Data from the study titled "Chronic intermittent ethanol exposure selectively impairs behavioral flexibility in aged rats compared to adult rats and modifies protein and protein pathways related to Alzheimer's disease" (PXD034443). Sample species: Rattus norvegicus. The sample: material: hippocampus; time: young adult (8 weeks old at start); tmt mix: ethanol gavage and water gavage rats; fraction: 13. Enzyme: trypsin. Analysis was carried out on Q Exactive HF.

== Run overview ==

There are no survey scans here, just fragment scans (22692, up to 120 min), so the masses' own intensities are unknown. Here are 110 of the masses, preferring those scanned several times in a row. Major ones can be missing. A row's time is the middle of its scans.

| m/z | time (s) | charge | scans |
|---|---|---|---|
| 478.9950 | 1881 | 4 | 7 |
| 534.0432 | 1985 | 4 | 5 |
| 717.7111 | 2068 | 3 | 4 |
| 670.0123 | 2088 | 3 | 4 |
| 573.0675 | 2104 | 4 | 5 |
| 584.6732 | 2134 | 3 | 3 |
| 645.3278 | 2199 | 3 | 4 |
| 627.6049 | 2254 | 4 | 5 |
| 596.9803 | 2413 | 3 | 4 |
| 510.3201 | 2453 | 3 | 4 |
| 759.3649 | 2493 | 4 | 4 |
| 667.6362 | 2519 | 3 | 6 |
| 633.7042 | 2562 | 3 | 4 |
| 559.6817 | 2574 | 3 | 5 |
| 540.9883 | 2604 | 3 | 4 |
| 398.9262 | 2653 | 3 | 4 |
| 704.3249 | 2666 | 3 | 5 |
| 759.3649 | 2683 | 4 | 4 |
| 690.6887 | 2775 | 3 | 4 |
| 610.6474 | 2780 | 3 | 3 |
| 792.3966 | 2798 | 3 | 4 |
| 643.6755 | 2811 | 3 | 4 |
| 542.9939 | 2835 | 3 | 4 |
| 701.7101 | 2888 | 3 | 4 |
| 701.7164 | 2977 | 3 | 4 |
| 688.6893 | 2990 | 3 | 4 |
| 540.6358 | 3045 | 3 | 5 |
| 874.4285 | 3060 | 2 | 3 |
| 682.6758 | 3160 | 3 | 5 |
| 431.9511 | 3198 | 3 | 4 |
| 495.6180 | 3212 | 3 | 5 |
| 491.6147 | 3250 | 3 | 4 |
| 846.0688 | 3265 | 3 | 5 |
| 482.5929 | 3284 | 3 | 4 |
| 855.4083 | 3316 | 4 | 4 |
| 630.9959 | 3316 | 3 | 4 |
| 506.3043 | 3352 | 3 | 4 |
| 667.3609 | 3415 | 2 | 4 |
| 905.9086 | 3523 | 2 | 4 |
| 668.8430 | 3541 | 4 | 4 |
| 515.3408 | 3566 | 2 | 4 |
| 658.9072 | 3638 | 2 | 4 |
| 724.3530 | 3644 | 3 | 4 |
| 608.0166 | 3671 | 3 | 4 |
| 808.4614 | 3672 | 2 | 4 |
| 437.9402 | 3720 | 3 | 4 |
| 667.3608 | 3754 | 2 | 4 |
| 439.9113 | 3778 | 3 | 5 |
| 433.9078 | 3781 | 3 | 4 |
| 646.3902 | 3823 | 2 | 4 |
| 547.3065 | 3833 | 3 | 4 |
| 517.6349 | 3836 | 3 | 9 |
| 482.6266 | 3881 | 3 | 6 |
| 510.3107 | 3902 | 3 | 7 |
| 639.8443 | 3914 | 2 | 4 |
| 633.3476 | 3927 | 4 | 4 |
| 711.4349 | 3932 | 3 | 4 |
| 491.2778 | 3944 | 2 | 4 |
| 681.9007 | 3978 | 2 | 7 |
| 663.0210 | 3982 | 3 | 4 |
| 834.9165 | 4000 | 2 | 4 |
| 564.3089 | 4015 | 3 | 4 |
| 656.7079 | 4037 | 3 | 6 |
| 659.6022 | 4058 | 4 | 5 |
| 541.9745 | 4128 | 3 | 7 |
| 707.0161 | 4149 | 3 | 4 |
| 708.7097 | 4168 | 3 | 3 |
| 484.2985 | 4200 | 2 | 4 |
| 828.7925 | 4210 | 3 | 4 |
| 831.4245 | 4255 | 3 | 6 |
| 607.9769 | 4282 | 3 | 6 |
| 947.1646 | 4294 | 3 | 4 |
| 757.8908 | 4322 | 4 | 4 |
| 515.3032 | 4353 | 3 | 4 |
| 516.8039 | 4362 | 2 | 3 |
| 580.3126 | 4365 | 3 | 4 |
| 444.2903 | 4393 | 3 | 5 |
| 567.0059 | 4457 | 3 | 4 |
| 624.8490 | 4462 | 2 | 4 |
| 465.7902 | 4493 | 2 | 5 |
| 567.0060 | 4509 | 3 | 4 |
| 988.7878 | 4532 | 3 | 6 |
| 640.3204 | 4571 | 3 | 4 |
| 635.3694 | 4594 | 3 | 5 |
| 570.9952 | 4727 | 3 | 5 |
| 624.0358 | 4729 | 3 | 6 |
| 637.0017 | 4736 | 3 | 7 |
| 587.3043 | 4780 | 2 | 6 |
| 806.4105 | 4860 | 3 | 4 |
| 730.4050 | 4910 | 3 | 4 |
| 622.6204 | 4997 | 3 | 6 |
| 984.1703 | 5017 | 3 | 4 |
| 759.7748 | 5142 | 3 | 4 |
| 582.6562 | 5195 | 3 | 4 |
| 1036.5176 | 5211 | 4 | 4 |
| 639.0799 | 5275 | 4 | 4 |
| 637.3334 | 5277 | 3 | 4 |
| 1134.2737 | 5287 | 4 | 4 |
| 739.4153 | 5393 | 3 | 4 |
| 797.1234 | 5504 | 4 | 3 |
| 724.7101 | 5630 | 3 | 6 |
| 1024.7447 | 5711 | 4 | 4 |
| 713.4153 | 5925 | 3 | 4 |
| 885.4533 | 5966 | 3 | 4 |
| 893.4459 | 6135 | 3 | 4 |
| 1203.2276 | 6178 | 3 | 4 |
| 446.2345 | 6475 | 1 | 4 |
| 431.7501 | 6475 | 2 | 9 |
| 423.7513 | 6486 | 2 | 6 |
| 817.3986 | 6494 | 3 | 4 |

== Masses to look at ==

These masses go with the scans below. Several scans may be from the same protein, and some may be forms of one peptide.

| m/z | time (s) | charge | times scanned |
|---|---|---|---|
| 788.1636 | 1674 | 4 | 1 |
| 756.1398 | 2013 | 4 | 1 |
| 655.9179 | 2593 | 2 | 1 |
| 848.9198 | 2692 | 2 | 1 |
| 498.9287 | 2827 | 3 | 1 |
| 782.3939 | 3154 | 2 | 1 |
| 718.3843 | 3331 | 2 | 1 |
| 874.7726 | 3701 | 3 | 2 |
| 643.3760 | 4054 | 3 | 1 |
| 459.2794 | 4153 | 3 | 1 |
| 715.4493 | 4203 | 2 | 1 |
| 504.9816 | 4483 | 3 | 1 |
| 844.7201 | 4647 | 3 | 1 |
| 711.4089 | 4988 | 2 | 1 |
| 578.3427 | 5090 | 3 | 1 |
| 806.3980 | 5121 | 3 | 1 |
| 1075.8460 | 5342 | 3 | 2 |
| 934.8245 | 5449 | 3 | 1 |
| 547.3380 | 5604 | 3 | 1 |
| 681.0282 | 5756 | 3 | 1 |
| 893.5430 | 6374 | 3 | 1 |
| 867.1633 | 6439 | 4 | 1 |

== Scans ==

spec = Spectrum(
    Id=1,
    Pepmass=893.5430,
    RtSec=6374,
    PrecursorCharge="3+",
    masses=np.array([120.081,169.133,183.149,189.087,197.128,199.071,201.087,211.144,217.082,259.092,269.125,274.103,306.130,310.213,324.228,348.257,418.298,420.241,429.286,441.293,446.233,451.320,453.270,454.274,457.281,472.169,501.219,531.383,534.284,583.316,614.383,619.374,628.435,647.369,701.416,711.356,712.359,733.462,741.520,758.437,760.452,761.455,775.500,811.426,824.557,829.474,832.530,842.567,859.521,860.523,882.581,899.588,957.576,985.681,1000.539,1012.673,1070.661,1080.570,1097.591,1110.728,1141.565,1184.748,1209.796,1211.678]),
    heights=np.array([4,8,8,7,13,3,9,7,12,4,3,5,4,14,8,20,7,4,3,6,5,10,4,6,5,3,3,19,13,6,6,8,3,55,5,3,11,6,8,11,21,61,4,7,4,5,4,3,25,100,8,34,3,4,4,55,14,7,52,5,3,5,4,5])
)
Annotation: 120.081: imm. F, 269.125: internal PGN, 310.213: internal IPV, 324.228: internal LPL, 418.298: b1, 451.320: y1, 457.281: internal PVLF, 531.383: b2, 614.383: y2, 628.435: b3, 701.416: y3, 741.520: b4, 758.437: y4, 824.557: b5-H2O, 829.474: y5, 842.567: b5, 899.588: b6, 1000.539: y7, 1012.673: b7, 1080.570: y8-NH3, 1097.591: y8
Interpretation: [+304.2071]-ILPLTGIPVLFLPGNAGSYK[+304.2071]
Confidence: 99%
Likely co-fragmented peptide: [+304.2071]-DNLIVPILEEEVQNSVSGESEA (3+), giving 306.130: y3, 534.284: b2, 647.369: b3, 760.452: b4, 859.521: b5

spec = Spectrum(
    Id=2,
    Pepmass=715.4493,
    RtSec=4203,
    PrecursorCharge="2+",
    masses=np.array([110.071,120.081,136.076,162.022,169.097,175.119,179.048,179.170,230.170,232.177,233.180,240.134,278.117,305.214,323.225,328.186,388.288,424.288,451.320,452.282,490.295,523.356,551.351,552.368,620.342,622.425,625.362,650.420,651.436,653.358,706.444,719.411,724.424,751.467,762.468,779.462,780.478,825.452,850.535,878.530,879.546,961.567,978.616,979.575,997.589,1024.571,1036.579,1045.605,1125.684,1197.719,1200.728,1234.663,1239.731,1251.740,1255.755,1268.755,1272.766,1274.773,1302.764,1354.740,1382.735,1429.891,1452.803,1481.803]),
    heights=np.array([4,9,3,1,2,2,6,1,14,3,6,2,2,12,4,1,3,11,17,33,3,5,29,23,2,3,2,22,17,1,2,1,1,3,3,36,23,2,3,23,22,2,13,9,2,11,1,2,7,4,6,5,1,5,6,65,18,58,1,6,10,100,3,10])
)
Annotation: 120.081: imm. F, 305.214: tag ion, 328.186: internal VLD, 424.288: a1, 451.320: y1, 452.282: b1, 523.356: a2, 551.351: b2, 552.368: y2, 651.436: y3, 706.444: precursor-H2O 2+, 751.467: a4, 779.462: b4, 850.535: a5, 878.530: b5, 879.546: y5, 961.567: b6-H2O, 978.616: y6, 979.575: b6, 1429.891: precursor
Interpretation: [+304.2071]-FVLDVTK[+304.2071]
Confidence: 95%

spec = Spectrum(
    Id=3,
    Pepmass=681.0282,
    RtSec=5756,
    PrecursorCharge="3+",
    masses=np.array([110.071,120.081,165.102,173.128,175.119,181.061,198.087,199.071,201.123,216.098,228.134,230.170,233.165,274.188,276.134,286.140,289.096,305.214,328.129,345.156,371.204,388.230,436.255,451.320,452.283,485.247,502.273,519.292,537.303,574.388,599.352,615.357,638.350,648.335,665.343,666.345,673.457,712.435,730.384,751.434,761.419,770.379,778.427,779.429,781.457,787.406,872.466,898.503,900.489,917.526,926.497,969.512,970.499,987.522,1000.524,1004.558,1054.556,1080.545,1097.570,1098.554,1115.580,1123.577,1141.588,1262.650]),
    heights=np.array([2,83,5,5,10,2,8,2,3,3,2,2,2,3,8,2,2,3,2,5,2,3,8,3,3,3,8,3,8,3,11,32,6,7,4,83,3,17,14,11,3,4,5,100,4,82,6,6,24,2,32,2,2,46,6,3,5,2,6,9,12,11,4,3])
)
Annotation: 120.081: imm. F, 173.128: internal SL-CO, 175.119: y1, 198.087: internal QS-H2O, 201.123: internal SL, 216.098: internal QS, 228.134: internal LN, 274.188: y2, 276.134: internal FQ, 286.140: internal LGD, 305.214: tag ion, 371.204: y3-NH3, 388.230: y3, 436.255: b1, 485.247: y4-NH3, 502.273: y4, 519.292: b2-H2O, 537.303: b2, 615.357: y5, 638.350: a3, 648.335: b3-H2O, 666.345: b3, 730.384: y6, 751.434: a4, 761.419: b4-H2O, 770.379: y7-NH3, 779.429: b4, 787.406: y7, 898.503: a5, 900.489: y8, 926.497: b5, 969.512: y9-H2O, 970.499: y9-NH3, 987.522: y9, 1054.556: b6, 1097.570: y10-H2O, 1098.554: y10-NH3, 1115.580: y10, 1123.577: b7-H2O, 1141.588: b7, 1262.650: y11
Interpretation: [+304.2071]-MTELFQSLGDLNNVR
Confidence: 99%

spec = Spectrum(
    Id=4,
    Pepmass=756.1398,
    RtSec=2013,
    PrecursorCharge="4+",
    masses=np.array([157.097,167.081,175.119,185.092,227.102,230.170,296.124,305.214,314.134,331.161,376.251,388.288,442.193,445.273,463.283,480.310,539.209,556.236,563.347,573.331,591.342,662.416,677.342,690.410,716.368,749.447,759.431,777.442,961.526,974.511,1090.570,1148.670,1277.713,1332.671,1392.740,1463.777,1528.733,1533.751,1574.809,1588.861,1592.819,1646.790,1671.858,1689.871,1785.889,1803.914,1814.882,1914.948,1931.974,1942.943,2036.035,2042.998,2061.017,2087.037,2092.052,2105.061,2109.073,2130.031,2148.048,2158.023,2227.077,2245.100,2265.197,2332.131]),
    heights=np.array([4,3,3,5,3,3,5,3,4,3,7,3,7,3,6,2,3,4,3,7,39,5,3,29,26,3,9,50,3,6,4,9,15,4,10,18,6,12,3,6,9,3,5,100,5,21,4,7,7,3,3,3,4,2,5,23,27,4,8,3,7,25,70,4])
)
Annotation: 157.097: internal SP-CO, 167.081: internal SP-H2O, 175.119: y1, 185.092: internal SP, 227.102: internal PE, 296.124: internal PSE-H2O, 305.214: tag ion, 314.134: internal PSE, 376.251: b1, 442.193: internal PSEQ, 445.273: b2-H2O, 463.283: b2, 556.236: internal PSEQN, 563.347: a3, 573.331: b3-H2O, 591.342: b3, 662.416: a4, 690.410: b4, 716.368: y7, 749.447: a5, 759.431: b5-H2O, 777.442: b5, 961.526: b7, 974.511: internal PEADEK[+304.2071], 1090.570: b8, 1148.670: y8, 1277.713: y9, 1332.671: b10, 1392.740: y10, 1463.777: y11, 1574.809: y12-H2O, 1592.819: y12, 1671.858: y13-H2O, 1689.871: y13, 1785.889: y14-H2O, 1803.914: y14, 1914.948: y15-NH3, 1931.974: y15, 2042.998: y16-H2O, 2061.017: y16, 2130.031: y17-H2O, 2148.048: y17, 2227.077: y18-H2O, 2245.100: y18, 2332.131: y19
Interpretation: [+304.2071]-ASQVSPSEQNPEADEK[+304.2071]PSGQATR
Confidence: 99%

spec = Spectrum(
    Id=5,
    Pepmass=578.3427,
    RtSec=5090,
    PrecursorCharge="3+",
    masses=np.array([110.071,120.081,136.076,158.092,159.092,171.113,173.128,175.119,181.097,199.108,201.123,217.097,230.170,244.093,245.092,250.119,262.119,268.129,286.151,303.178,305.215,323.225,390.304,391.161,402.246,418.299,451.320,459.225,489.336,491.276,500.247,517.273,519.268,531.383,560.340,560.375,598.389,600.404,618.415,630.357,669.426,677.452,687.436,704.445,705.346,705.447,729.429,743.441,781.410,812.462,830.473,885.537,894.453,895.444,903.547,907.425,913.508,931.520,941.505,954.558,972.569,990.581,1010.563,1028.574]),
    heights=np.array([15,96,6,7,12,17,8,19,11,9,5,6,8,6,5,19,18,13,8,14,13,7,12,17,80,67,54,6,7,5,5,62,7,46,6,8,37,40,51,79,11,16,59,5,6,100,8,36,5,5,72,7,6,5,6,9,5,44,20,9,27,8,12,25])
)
Annotation: 158.092: y1-NH3, 171.113: internal PT-CO, 173.128: internal IS-CO, 175.119: y1, 181.097: internal PT-H2O, 199.108: internal PT, 201.123: internal IS, 286.151: y3-NH3, 303.178: y3, 305.215: tag ion, 390.304: a1, 402.246: y4, 418.299: b1, 500.247: y5-NH3, 517.273: y5, 531.383: b2, 600.404: b3-H2O, 618.415: b3, 630.357: y6, 677.452: a4, 687.436: b4-H2O, 705.447: b4, 743.441: y7, 812.462: y8-H2O, 830.473: y8, 885.537: b6-H2O, 903.547: b6, 913.508: y9-H2O, 931.520: y9, 972.569: b7-H2O, 990.581: b7, 1010.563: y10-H2O, 1028.574: y10
Interpretation: [+304.2071]-LISSPTSLIDVGAR
Confidence: 99%

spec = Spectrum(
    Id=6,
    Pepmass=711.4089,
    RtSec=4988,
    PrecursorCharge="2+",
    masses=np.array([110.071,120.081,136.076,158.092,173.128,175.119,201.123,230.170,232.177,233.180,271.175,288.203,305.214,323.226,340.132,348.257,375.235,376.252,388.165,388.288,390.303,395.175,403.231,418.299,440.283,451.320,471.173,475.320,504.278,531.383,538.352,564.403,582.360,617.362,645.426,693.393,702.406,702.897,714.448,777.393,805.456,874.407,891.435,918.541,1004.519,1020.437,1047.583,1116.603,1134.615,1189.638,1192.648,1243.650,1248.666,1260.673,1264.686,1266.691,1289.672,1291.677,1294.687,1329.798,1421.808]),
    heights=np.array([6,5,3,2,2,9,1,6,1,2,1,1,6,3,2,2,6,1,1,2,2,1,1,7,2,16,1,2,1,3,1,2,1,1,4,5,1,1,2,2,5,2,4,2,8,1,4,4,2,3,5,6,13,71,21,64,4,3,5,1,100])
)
Annotation: 158.092: y1-NH3, 175.119: y1, 271.175: y2-NH3, 288.203: y2, 305.214: tag ion, 375.235: y3, 390.303: a1, 418.299: b1, 504.278: y4, 531.383: b2, 617.362: y5, 645.426: b3, 702.406: precursor-H2O 2+, 702.897: precursor-NH3 2+, 777.393: y6, 805.456: b4, 874.407: y7-NH3, 891.435: y7, 918.541: b5, 1004.519: y8, 1047.583: b6, 1116.603: b7-H2O, 1134.615: b7, 1421.808: precursor
Interpretation: [+304.2071]-LLNC[+57.0215]LESLR
Confidence: 99%

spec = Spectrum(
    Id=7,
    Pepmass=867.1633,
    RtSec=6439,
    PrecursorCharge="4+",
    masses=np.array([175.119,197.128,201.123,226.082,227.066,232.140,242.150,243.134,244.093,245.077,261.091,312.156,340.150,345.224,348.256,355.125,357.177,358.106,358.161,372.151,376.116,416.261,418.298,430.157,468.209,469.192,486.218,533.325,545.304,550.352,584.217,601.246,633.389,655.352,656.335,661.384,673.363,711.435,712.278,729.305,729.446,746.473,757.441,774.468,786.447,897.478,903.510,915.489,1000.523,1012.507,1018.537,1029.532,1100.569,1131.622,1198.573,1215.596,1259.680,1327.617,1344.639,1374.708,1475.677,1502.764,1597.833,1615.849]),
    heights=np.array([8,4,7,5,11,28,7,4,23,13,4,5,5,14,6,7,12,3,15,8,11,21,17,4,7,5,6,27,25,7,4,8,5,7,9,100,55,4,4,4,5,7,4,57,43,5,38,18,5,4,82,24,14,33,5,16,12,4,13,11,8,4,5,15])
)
Annotation: 175.119: y1, 227.066: internal ED-H2O, 232.140: y2, 242.150: internal QI, 243.134: internal IE, 244.093: internal DQ, 245.077: internal ED, 261.091: internal ME, 340.150: internal IED-H2O, 345.224: y3, 357.177: internal DQI, 358.106: internal EDM-H2O, 358.161: internal IED, 372.151: internal QDQ, 376.116: internal EDM, 416.261: y4, 418.298: b1, 430.157: internal EDAN, 486.218: internal DQIE, 533.325: b2, 545.304: y5, 633.389: a3, 655.352: y6-H2O, 656.335: y6-NH3, 661.384: b3, 673.363: y6, 746.473: a4, 757.441: b4-NH3, 774.468: b4, 786.447: y7, 897.478: y8-H2O, 903.510: b5, 915.489: y8, 1000.523: b6-H2O, 1012.507: y9-NH3, 1018.537: b6, 1029.532: y9, 1100.569: y10, 1131.622: b7, 1198.573: y11-NH3, 1215.596: y11, 1259.680: b8, 1327.617: y12-NH3, 1344.639: y12, 1374.708: b9, 1475.677: y13, 1502.764: b10, 1597.833: b11-H2O, 1615.849: b11
Interpretation: [+304.2071]-IDQIEDLQDQLEDMMEDANEIQEALGR
Confidence: 99%

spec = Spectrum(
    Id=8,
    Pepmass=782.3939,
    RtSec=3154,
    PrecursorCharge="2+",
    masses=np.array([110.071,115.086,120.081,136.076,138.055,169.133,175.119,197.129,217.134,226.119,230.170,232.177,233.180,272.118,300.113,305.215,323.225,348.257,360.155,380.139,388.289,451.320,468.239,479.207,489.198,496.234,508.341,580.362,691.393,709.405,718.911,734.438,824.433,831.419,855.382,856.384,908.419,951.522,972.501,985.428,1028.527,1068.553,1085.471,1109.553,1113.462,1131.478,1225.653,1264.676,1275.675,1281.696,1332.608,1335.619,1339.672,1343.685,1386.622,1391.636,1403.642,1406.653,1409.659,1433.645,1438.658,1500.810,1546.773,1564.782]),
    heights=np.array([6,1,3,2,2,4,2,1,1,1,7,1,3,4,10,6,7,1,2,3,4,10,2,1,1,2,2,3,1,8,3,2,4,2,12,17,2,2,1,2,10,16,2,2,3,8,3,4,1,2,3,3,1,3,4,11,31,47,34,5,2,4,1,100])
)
Annotation: 305.215: tag ion, 451.320: y1, 580.362: y2, 691.393: y3-H2O, 709.405: y3, 824.433: y4, 855.382: b5, 1085.471: a7, 1113.462: b7
Interpretation: [+304.2071]-M[+15.9949]NSSDEEK[+304.2071]
Confidence: 90%

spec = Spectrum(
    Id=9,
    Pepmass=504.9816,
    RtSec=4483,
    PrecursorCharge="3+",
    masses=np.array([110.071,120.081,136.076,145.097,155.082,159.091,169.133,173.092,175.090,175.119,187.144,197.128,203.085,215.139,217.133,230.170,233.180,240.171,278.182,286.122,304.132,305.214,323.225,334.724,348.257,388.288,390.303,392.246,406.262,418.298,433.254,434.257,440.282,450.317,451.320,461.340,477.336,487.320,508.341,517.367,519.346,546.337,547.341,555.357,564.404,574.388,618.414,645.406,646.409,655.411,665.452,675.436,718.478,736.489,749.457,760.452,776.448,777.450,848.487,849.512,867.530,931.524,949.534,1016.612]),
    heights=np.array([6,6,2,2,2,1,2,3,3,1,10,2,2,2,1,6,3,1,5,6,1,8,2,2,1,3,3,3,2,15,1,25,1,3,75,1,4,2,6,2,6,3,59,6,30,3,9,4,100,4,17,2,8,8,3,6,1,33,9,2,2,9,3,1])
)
Annotation: 145.097: internal AT-CO, 155.082: internal AT-H2O, 173.092: internal AT, 175.090: internal MA-CO, 187.144: internal TL-CO, 197.128: internal TL-H2O, 203.085: internal MA, 215.139: internal TL, 286.122: internal MAT-H2O, 304.132: internal MAT, 305.214: tag ion, 406.262: a1, 434.257: b1, 451.320: y1, 519.346: a2, 547.341: b2, 564.404: y2, 618.414: a3, 646.409: b3, 665.452: y3, 718.478: y4-H2O, 736.489: y4, 749.457: a4, 777.450: b4, 848.487: b5, 849.512: y5-H2O, 867.530: y5, 931.524: b6-H2O, 949.534: b6
Interpretation: [+304.2071]-ELVMATLK[+304.2071]
Confidence: 99%

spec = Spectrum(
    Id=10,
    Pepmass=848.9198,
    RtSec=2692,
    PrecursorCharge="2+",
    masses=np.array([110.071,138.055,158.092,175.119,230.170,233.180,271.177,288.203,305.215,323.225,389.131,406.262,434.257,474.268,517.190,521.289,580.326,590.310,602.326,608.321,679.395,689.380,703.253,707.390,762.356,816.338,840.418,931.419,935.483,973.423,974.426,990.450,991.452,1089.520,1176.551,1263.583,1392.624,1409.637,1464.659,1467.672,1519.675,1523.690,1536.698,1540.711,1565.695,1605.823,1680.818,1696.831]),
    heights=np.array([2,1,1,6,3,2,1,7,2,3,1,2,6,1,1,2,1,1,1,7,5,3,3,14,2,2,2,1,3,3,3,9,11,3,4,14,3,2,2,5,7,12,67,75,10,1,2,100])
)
Annotation: 158.092: y1-NH3, 175.119: y1, 271.177: y2-NH3, 288.203: y2, 305.215: tag ion, 389.131: internal PMC[+57.0215], 406.262: a1, 434.257: b1, 474.268: y4, 517.190: internal PMC[+57.0215]Q, 521.289: b2, 580.326: a3, 590.310: b3-H2O, 602.326: y5, 608.321: b3, 679.395: a4, 689.380: b4-H2O, 703.253: internal PMC[+57.0215]QGE, 707.390: b4, 762.356: y6, 935.483: b6, 973.423: y8-NH3, 974.426: y8-NH3 isotope, 990.450: y8, 1089.520: y9, 1176.551: y10, 1263.583: y11, 1409.637: b10, 1696.831: precursor
Interpretation: [+304.2071]-ESSVPMC[+57.0215]QGELR
Confidence: 99%

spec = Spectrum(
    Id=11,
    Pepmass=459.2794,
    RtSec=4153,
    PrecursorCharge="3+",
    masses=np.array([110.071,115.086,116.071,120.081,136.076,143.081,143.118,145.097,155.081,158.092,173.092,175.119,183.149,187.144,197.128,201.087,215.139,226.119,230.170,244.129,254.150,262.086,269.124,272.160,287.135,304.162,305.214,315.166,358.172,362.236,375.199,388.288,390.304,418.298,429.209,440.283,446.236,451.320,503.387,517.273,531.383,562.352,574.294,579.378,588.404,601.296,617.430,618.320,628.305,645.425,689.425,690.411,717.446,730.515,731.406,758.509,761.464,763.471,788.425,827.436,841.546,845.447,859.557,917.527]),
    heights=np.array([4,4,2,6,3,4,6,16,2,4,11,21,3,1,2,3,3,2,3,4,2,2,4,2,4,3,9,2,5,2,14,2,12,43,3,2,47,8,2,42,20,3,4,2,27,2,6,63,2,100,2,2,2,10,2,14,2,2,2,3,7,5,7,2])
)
Annotation: 115.086: internal AA-CO, 143.081: internal AA, 145.097: internal TA-CO, 155.081: internal TA-H2O, 158.092: y1-NH3, 173.092: internal TA, 175.119: y1, 187.144: internal IT-CO, 197.128: internal IT-H2O, 201.087: internal AE, 215.139: internal IT, 226.119: internal TAA-H2O, 244.129: internal TAA, 254.150: internal GIT-H2O, 272.160: internal GIT, 287.135: y2-NH3, 304.162: y2, 305.214: tag ion, 315.166: internal TAAA, 358.172: y3-NH3, 375.199: y3, 390.304: a1, 418.298: b1, 429.209: y4-NH3, 446.236: y4, 503.387: a2, 517.273: y5, 531.383: b2, 588.404: b3, 601.296: y6-NH3, 617.430: a4, 618.320: y6, 645.425: b4, 730.515: a5, 731.406: y7, 758.509: b5, 788.425: y8, 827.436: y9-H2O, 841.546: b6-H2O, 845.447: y9, 859.557: b6
Interpretation: [+304.2071]-LLGGITAAAER
Confidence: 99%

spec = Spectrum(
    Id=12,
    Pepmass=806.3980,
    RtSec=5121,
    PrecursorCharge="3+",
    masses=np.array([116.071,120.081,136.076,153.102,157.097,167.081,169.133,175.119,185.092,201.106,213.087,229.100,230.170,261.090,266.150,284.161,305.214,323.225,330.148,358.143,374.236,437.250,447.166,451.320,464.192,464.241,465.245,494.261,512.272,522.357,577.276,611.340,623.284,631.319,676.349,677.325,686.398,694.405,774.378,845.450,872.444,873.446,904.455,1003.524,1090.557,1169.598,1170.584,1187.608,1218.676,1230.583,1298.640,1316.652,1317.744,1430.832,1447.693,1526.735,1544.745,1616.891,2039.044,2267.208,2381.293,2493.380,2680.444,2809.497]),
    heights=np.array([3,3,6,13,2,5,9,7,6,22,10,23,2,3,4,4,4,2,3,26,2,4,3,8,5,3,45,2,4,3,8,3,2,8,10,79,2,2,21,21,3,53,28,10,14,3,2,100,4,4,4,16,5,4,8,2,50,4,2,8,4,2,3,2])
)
Annotation: 157.097: internal PS-CO, 167.081: internal PS-H2O, 175.119: y1, 185.092: internal PS, 201.106: internal PM-CO, 213.087: internal PD, 229.100: internal PM, 261.090: internal ME, 266.150: internal PSV-H2O, 284.161: internal PSV, 305.214: tag ion, 358.143: internal PME, 437.250: a1, 447.166: y3-NH3, 464.192: y3, 465.245: b1, 512.272: internal PSVVE, 577.276: y4, 611.340: internal PSVVEV, 676.349: y5, 677.325: b3, 774.378: b4, 845.450: a5, 873.446: b5, 904.455: y7, 1003.524: y8, 1090.557: y9, 1169.598: y10-H2O, 1170.584: y10-NH3, 1187.608: y10, 1230.583: b8, 1298.640: y11-H2O, 1316.652: y11, 1447.693: y12, 1526.735: y13-H2O, 1544.745: y13
Interpretation: [+304.2071]-C[+57.0215]PDPVPMEPSVVEVIC[+57.0215]ER
Confidence: 99%

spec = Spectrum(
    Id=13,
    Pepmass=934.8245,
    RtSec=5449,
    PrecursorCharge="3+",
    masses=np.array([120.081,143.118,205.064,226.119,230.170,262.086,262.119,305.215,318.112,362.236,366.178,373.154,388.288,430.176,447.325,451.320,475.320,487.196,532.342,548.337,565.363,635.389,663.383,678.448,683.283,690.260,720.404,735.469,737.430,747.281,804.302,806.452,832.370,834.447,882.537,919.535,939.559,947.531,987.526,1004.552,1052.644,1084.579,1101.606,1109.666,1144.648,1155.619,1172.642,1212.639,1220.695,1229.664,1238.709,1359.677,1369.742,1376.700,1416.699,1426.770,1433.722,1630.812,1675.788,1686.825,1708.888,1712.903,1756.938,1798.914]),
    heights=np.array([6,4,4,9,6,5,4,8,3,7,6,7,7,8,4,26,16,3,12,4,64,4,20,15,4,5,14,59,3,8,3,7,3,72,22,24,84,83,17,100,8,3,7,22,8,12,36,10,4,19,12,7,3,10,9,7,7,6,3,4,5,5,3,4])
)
Annotation: 120.081: imm. F, 205.064: internal GM[+15.9949], 226.119: internal GPA, 262.086: internal GM[+15.9949]G, 262.119: internal GFG, 305.215: tag ion, 318.112: internal GME, 362.236: b1, 373.154: internal PAGM[+15.9949], 430.176: internal PAGM[+15.9949]G, 447.325: a2, 451.320: y1, 475.320: b2, 532.342: b3, 548.337: y2-NH3, 565.363: y2, 635.389: a4, 663.383: b4, 678.448: y3, 720.404: b5, 735.469: y4, 806.452: a6, 834.447: b6, 882.537: y5, 919.535: a7, 939.559: y6, 947.531: b7, 987.526: b8-NH3, 1004.552: b8, 1052.644: y7, 1084.579: b9-NH3, 1101.606: b9, 1109.666: y8, 1144.648: a10, 1155.619: b10-NH3, 1172.642: b10, 1212.639: b11-NH3, 1220.695: y9-H2O, 1229.664: b11, 1238.709: y9, 1359.677: b12-NH3, 1369.742: y10, 1376.700: b12, 1416.699: b13-NH3, 1426.770: y11, 1433.722: b13, 1675.788: b15-H2O, 1686.825: b16-CH4SO, 1798.914: y15
Interpretation: [+304.2071]-GIGMGNLGPAGM[+15.9949]GMEGIGFGINK[+304.2071]
Confidence: 99%

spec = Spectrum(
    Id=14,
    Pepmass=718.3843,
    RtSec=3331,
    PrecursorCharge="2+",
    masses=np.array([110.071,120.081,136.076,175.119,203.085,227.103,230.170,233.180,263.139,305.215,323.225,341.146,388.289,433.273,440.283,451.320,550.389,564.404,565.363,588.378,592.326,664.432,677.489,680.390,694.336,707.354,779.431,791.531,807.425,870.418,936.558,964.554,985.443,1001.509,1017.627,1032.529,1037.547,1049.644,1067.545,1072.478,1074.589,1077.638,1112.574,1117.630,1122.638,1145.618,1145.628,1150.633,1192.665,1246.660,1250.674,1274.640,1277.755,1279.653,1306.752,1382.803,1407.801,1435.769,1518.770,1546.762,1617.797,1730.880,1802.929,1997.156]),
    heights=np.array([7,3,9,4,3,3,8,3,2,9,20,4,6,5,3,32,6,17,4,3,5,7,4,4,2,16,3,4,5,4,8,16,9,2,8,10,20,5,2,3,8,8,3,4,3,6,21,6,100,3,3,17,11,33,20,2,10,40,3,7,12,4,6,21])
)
Annotation: no assignments
Interpretation: no confident match

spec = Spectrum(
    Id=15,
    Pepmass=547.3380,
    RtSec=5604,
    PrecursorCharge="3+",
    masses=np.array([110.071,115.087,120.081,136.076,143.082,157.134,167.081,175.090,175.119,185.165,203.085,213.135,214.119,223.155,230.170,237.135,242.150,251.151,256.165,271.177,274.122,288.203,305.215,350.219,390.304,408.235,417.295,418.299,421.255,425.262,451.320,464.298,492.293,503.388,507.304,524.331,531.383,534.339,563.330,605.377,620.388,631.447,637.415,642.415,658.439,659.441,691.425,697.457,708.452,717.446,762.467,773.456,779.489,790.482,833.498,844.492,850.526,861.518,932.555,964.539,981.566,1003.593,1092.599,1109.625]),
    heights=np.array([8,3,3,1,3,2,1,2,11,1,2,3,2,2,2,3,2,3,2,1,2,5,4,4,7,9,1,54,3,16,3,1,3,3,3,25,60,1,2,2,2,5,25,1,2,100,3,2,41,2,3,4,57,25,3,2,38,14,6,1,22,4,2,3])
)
Annotation: 110.071: imm. H, 115.087: internal AA-CO, 143.082: internal AA, 175.090: internal MA-CO, 175.119: y1, 203.085: internal MA, 213.135: y3 2+, 214.119: internal AAA, 223.155: internal HI-CO, 237.135: internal VH, 242.150: internal IQ, 251.151: internal HI, 256.165: internal AAL, 271.177: y2-NH3, 274.122: internal MAA, 288.203: y2, 305.215: tag ion, 350.219: internal LVH, 390.304: a1, 408.235: y3-NH3, 418.299: b1, 421.255: internal ALVH, 425.262: y3, 503.388: a2, 507.304: y4-NH3, 524.331: y4, 531.383: b2, 620.388: y5-NH3, 631.447: a3, 637.415: y5, 642.415: b3-NH3, 659.441: b3, 691.425: y6-NH3, 708.452: y6, 762.467: y7-NH3, 773.456: b4-NH3, 779.489: y7, 790.482: b4, 833.498: y8-NH3, 844.492: b5-NH3, 850.526: y8, 861.518: b5, 932.555: b6, 964.539: y9-NH3, 981.566: y9, 1003.593: b7, 1092.599: y10-NH3, 1109.625: y10
Interpretation: [+304.2071]-LIQMAAALVHIR
Confidence: 99%

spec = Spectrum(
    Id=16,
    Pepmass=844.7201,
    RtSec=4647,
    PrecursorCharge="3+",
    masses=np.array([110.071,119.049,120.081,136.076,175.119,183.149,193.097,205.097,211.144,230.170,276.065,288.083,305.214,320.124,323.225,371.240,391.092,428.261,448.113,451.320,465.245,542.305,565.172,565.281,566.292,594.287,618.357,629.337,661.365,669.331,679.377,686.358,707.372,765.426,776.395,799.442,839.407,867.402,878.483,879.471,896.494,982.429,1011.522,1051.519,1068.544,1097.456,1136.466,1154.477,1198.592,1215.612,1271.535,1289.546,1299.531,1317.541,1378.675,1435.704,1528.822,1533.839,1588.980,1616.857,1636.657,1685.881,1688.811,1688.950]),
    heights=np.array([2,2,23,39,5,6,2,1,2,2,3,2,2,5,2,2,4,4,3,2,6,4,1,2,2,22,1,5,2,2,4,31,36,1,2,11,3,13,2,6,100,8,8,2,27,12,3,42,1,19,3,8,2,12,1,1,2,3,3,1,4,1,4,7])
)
Annotation: 120.081: imm. F, 136.076: imm. Y, 175.119: y1, 183.149: internal PL-CO, 205.097: internal FG, 211.144: internal PL, 276.065: internal C[+57.0215]D, 288.083: internal DDG, 305.214: tag ion, 320.124: internal FGD, 371.240: y3, 391.092: internal C[+57.0215]DD, 428.261: y4, 448.113: internal C[+57.0215]DDG, 465.245: b1, 542.305: y5, 566.292: a2, 594.287: b2, 629.337: y6, 669.331: y7-NH3, 679.377: a3, 686.358: y7, 707.372: b3, 799.442: y8, 839.407: a4, 867.402: b4, 878.483: y9-H2O, 879.471: y9-NH3, 896.494: y9, 982.429: b5, 1011.522: y10, 1051.519: y11-NH3, 1068.544: y11, 1097.456: b6, 1136.466: b7-H2O, 1154.477: b7, 1198.592: y12-NH3, 1215.612: y12, 1289.546: a8, 1299.531: b8-H2O, 1317.541: b8, 1378.675: y13, 1435.704: y14, 1636.657: b11
Interpretation: [+304.2071]-C[+57.0215]ELC[+57.0215]DDGYFGDPLGSNGPVR
Confidence: 99%

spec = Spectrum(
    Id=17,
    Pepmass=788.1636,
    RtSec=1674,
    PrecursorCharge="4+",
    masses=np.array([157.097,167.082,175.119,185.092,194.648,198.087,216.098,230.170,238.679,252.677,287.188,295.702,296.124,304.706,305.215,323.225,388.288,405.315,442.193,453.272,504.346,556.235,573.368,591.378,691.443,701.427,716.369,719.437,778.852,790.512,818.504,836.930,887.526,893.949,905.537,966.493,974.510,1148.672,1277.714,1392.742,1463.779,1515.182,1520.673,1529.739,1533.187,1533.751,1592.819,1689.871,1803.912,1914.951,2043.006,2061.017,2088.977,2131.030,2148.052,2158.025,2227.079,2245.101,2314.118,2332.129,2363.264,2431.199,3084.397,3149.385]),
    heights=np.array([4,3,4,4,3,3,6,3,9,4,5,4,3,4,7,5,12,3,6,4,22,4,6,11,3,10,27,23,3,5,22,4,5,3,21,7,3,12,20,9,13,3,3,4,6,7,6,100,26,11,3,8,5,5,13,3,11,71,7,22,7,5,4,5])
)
Compared with scan 4, this peptide measures about 128.10 Da heavier. The peaks in common include that scan's y11, y12, y13, y14, y16, y17, y18 and y19. Shifted by that mass: scan 4's b1 to 504.346 (b2 here), b2 to 591.378 (b3 here), b3 to 719.437 (b4 here), b4 to 818.504 (b5 here), b5 to 905.537 (b6 here).
Annotation: 157.097: internal SP-CO, 167.082: internal SP-H2O, 175.119: y1, 185.092: internal SP, 198.087: internal SQ-H2O, 216.098: internal SQ, 252.677: b2 2+, 287.188: b3-H2O 2+, 305.215: tag ion, 405.315: a1, 442.193: internal PSEQ, 453.272: b6 2+, 504.346: b2, 556.235: internal PSEQN, 573.368: b3-H2O, 591.378: b3, 691.443: a4, 701.427: b4-H2O, 716.369: y7, 719.437: b4, 790.512: a5, 818.504: b5, 836.930: y13-NH3 2+, 887.526: b6-H2O, 893.949: y14-NH3 2+, 905.537: b6, 966.493: y15 2+, 974.510: internal PEADEK[+304.2071], 1148.672: y8, 1277.714: y9, 1392.742: y10, 1463.779: y11, 1592.819: y12, 1689.871: y13, 1803.912: y14, 1914.951: y15-NH3, 2043.006: y16-H2O, 2061.017: y16, 2131.030: y17-NH3, 2148.052: y17, 2227.079: y18-H2O, 2245.101: y18, 2314.118: y19-H2O, 2332.129: y19, 2431.199: y20
Interpretation: K[+304.2071]ASQVSPSEQNPEADEK[+304.2071]PSGQATR
Confidence: 65%
Close rivals: [+304.2071]-KASQVSPSEQNPEADEK[+304.2071]PSGQATR, 35%

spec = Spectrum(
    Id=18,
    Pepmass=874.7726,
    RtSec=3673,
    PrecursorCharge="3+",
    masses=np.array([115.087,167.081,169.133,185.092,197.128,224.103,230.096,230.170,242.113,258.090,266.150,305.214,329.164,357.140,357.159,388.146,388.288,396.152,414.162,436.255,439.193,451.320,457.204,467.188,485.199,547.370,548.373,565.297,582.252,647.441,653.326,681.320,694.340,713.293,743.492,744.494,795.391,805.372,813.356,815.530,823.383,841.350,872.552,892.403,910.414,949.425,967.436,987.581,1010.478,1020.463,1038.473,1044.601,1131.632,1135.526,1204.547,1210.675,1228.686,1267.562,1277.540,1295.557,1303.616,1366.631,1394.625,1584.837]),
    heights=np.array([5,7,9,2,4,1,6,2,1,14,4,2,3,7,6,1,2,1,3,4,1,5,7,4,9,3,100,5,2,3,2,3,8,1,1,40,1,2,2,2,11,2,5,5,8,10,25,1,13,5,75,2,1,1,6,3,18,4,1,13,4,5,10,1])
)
Annotation: 167.081: internal PS-H2O, 169.133: internal VP-CO, 185.092: internal PS, 197.128: internal VP, 224.103: internal PSG-H2O, 230.096: internal PC[+57.0215]-CO, 242.113: internal PSG, 258.090: internal PC[+57.0215], 305.214: tag ion, 357.140: internal PSGN[+0.9840], 357.159: internal PC[+57.0215]V, 414.162: internal PSGN[+0.9840]G, 436.255: b1, 451.320: y1, 485.199: internal PSGN[+0.9840]GA, 548.373: y2, 565.297: b2, 647.441: y3, 694.340: b3, 744.494: y4, 795.391: a4, 805.372: b4-H2O, 815.530: y5, 823.383: b4, 872.552: y6, 892.403: b5-H2O, 910.414: b5, 949.425: b6-H2O, 967.436: b6, 987.581: y7, 1010.478: a7, 1020.463: b7-H2O, 1038.473: b7, 1044.601: y8, 1131.632: y9, 1135.526: b8, 1210.675: y10-H2O, 1228.686: y10, 1267.562: a9, 1277.540: b9-H2O, 1295.557: b9, 1366.631: a10, 1394.625: b10, 1584.837: y13
Interpretation: [+304.2071]-MEEESGAPC[+57.0215]VPSGN[+0.9840]GAPVPK[+304.2071]
Confidence: 99%

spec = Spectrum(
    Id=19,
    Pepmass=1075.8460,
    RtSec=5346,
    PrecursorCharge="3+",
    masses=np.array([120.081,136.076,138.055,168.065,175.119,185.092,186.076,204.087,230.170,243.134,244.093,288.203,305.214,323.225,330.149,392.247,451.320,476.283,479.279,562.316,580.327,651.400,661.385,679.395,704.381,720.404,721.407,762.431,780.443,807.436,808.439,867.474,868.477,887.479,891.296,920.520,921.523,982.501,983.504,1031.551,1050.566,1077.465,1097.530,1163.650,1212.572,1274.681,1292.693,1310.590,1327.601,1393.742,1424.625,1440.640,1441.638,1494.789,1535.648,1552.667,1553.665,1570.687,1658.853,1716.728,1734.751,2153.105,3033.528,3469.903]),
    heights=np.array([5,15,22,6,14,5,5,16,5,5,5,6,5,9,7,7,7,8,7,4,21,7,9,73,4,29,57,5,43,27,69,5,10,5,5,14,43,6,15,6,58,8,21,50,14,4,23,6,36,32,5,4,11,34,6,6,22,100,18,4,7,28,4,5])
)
Annotation: 120.081: imm. F, 136.076: imm. Y, 175.119: y1, 288.203: y2, 305.214: tag ion, 392.247: b1, 476.283: y4, 479.279: b2, 562.316: b3-H2O, 580.327: b3, 651.400: a4, 661.385: b4-H2O, 679.395: b4, 720.404: y6, 762.431: b5-H2O, 780.443: b5, 807.436: y7, 867.474: b6, 920.520: y8, 982.501: b7, 1031.551: y9-H2O, 1097.530: b8, 1440.640: b11, 1552.667: b12-NH3
Interpretation: [+304.2071]-SSTVTSDDNDNEYTTELELSPFSTIR
Confidence: 99%

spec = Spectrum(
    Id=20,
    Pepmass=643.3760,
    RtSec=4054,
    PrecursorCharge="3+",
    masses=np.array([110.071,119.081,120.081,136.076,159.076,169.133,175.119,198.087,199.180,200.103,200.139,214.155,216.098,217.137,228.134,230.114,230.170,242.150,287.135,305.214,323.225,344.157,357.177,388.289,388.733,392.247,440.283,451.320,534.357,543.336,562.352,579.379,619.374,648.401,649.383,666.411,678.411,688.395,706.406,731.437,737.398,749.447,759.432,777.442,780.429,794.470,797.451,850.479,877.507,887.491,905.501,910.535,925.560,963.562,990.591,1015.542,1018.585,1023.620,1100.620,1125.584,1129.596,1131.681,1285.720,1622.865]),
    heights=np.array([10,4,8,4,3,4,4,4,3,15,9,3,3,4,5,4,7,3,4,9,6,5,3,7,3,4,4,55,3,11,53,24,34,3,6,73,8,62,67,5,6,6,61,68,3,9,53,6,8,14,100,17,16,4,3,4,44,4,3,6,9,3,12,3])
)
Annotation: 159.076: internal SA, 198.087: internal SQ-H2O, 200.103: internal AQ, 214.155: internal QL-CO, 216.098: internal SQ, 228.134: internal AVG, 242.150: internal QL, 287.135: internal SAQ, 305.214: tag ion, 344.157: internal GSAQ, 392.247: b1, 451.320: y1, 534.357: a3, 562.352: b3, 579.379: y2, 619.374: b4, 648.401: y3-H2O, 649.383: y3-NH3, 666.411: y3, 678.411: a5, 688.395: b5-H2O, 706.406: b5, 749.447: a6, 759.432: b6-H2O, 777.442: b6, 780.429: y4-NH3, 797.451: y4, 877.507: a7, 887.491: b7-H2O, 905.501: b7, 910.535: y5, 990.591: a8, 1018.585: b8, 1023.620: y6
Interpretation: [+304.2071]-SAVGSAQLLMSQK[+304.2071]
Confidence: 99%

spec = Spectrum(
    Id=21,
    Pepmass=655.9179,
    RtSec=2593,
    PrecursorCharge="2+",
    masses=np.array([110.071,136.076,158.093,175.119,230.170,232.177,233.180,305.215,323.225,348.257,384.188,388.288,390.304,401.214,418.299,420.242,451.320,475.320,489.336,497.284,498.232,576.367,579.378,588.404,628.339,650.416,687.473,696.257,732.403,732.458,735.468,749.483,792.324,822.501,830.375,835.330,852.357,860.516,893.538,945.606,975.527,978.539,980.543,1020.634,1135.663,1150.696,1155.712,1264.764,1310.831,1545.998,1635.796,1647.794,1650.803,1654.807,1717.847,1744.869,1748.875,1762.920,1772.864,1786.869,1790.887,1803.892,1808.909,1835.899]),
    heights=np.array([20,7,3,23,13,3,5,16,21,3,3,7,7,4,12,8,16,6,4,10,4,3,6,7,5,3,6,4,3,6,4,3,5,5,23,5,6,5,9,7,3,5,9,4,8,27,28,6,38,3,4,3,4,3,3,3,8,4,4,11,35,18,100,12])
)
Annotation: 305.215: tag ion, 390.304: a1, 418.299: b1, 451.320: y1, 489.336: b2, 576.367: b3, 579.378: y2, 732.458: b5, 735.468: y4, 822.501: y5, 860.516: b6, 893.538: y6, 1310.831: precursor
Interpretation: [+304.2071]-IASGVQK[+304.2071]
Confidence: 90%

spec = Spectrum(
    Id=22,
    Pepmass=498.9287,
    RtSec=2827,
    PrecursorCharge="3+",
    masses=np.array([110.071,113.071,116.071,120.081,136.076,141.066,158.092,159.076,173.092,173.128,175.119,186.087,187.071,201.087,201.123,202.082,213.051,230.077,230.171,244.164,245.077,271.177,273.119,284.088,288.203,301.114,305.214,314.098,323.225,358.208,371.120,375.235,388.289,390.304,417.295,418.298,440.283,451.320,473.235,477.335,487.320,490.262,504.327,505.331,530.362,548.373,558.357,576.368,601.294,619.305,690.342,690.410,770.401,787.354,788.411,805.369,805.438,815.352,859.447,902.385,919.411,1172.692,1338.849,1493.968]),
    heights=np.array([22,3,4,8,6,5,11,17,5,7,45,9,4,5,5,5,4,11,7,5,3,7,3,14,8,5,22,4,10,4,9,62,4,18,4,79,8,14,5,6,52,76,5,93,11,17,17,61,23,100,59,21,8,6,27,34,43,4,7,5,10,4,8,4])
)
Annotation: 141.066: internal SA-H2O, 158.092: y1-NH3, 159.076: internal SA, 173.092: internal AE-CO, 173.128: internal SL-CO, 175.119: y1, 186.087: internal AN, 187.071: internal DA, 201.087: internal AE, 201.123: internal SL, 202.082: internal ND-CO, 230.077: internal ND, 245.077: internal ED, 271.177: y2-NH3, 273.119: internal SAN, 288.203: y2, 301.114: internal AND, 305.214: tag ion, 358.208: y3-NH3, 375.235: y3, 390.304: a1, 418.298: b1, 473.235: y4-NH3, 477.335: a2, 487.320: b2-H2O, 490.262: y4, 505.331: b2, 548.373: a3, 558.357: b3-H2O, 576.368: b3, 601.294: y5-H2O, 619.305: y5, 690.342: y6, 690.410: b4, 787.354: y7-H2O, 788.411: b5-NH3, 805.369: y7, 805.438: b5, 859.447: b6-NH3, 902.385: y8-NH3, 919.411: y8
Interpretation: [+304.2071]-LSANDAEDSLR
Confidence: 99%

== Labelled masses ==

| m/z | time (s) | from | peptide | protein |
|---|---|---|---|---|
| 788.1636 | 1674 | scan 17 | K[+304.2071]ASQVSPSEQNPEADEK[+304.2071]PSGQATR (site uncertain) | Ttc3 |
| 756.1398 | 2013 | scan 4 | [+304.2071]-ASQVSPSEQNPEADEK[+304.2071]PSGQATR | Ttc3 |
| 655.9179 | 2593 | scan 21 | [+304.2071]-IASGVQK[+304.2071] | Lamc1 |
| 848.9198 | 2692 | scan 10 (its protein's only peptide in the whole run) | [+304.2071]-ESSVPMC[+57.0215]QGELR | Ogfod1 (rests on one peptide) |
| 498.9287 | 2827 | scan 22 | [+304.2071]-LSANDAEDSLR | Pgap1 |
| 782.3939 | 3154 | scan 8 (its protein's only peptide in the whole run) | [+304.2071]-M[+15.9949]NSSDEEK[+304.2071] | Shtn1 (rests on one peptide) |
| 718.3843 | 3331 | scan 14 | unlabelled | - |
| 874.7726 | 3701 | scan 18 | [+304.2071]-MEEESGAPC[+57.0215]VPSGN[+0.9840]GAPVPK[+304.2071] | Hnrnpm |
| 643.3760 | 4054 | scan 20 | [+304.2071]-SAVGSAQLLMSQK[+304.2071] | Dlgap2 (or a close relative) |
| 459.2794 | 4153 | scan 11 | [+304.2071]-LLGGITAAAER | Diaph2 |
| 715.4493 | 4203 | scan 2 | [+304.2071]-FVLDVTK[+304.2071] | Sbf2 |
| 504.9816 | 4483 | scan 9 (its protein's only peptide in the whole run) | [+304.2071]-ELVMATLK[+304.2071] | Uqcc3 (rests on one peptide) |
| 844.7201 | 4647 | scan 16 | [+304.2071]-C[+57.0215]ELC[+57.0215]DDGYFGDPLGSNGPVR | Lamc1 |
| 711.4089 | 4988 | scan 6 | [+304.2071]-LLNC[+57.0215]LESLR | Diaph2 |
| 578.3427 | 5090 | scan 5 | [+304.2071]-LISSPTSLIDVGAR | Sbf2 |
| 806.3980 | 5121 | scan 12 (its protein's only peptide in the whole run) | [+304.2071]-C[+57.0215]PDPVPMEPSVVEVIC[+57.0215]ER | Vps51 (rests on one peptide) |
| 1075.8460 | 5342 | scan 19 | [+304.2071]-SSTVTSDDNDNEYTTELELSPFSTIR | Gpr37 |
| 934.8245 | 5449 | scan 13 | [+304.2071]-GIGMGNLGPAGM[+15.9949]GMEGIGFGINK[+304.2071] | Hnrnpm |
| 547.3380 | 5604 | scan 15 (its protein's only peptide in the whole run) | [+304.2071]-LIQMAAALVHIR | Pde12 (rests on one peptide) |
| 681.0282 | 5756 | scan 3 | [+304.2071]-MTELFQSLGDLNNVR | Utrn |
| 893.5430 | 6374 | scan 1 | [+304.2071]-ILPLTGIPVLFLPGNAGSYK[+304.2071] | Pgap1 |
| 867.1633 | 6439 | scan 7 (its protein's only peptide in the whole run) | [+304.2071]-IDQIEDLQDQLEDMMEDANEIQEALGR | Chmp5 (rests on one peptide) |

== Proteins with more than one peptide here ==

- Scans 1 and 22: 2 peptides of GPI inositol-deacylase (Pgap1, Q765A7). These scans cover residues 80-99 and 804-814 of its 922 residues.
- Scans 2 and 5: 2 peptides of SET binding factor 2 (Sbf2, A0A8I6A009). These scans cover residues 1331-1344 and 1820-1826 of its 1904 residues.
- Scans 4 and 17: 2 peptides of E3 ubiquitin-protein ligase TTC3 (Ttc3, D3ZSP7). These scans cover residues 1810-1833 of its 2000 residues.
- Scans 6 and 11: 2 peptides of Diaphanous-related formin 2 (Diaph2, A0A8I5ZUN2). These scans cover residues 188-196 and 303-313 of its 1101 residues.
- Scans 13 and 18: 2 peptides of Heterogeneous nuclear ribonucleoprotein M (Hnrnpm, Q62826). These scans cover residues 18-37 and 283-305 of its 690 residues.
- Scans 16 and 21: 2 peptides of Laminin subunit gamma-1 (Lamc1, F1MAA7). These scans cover residues 802-821 and 1430-1436 of its 1607 residues.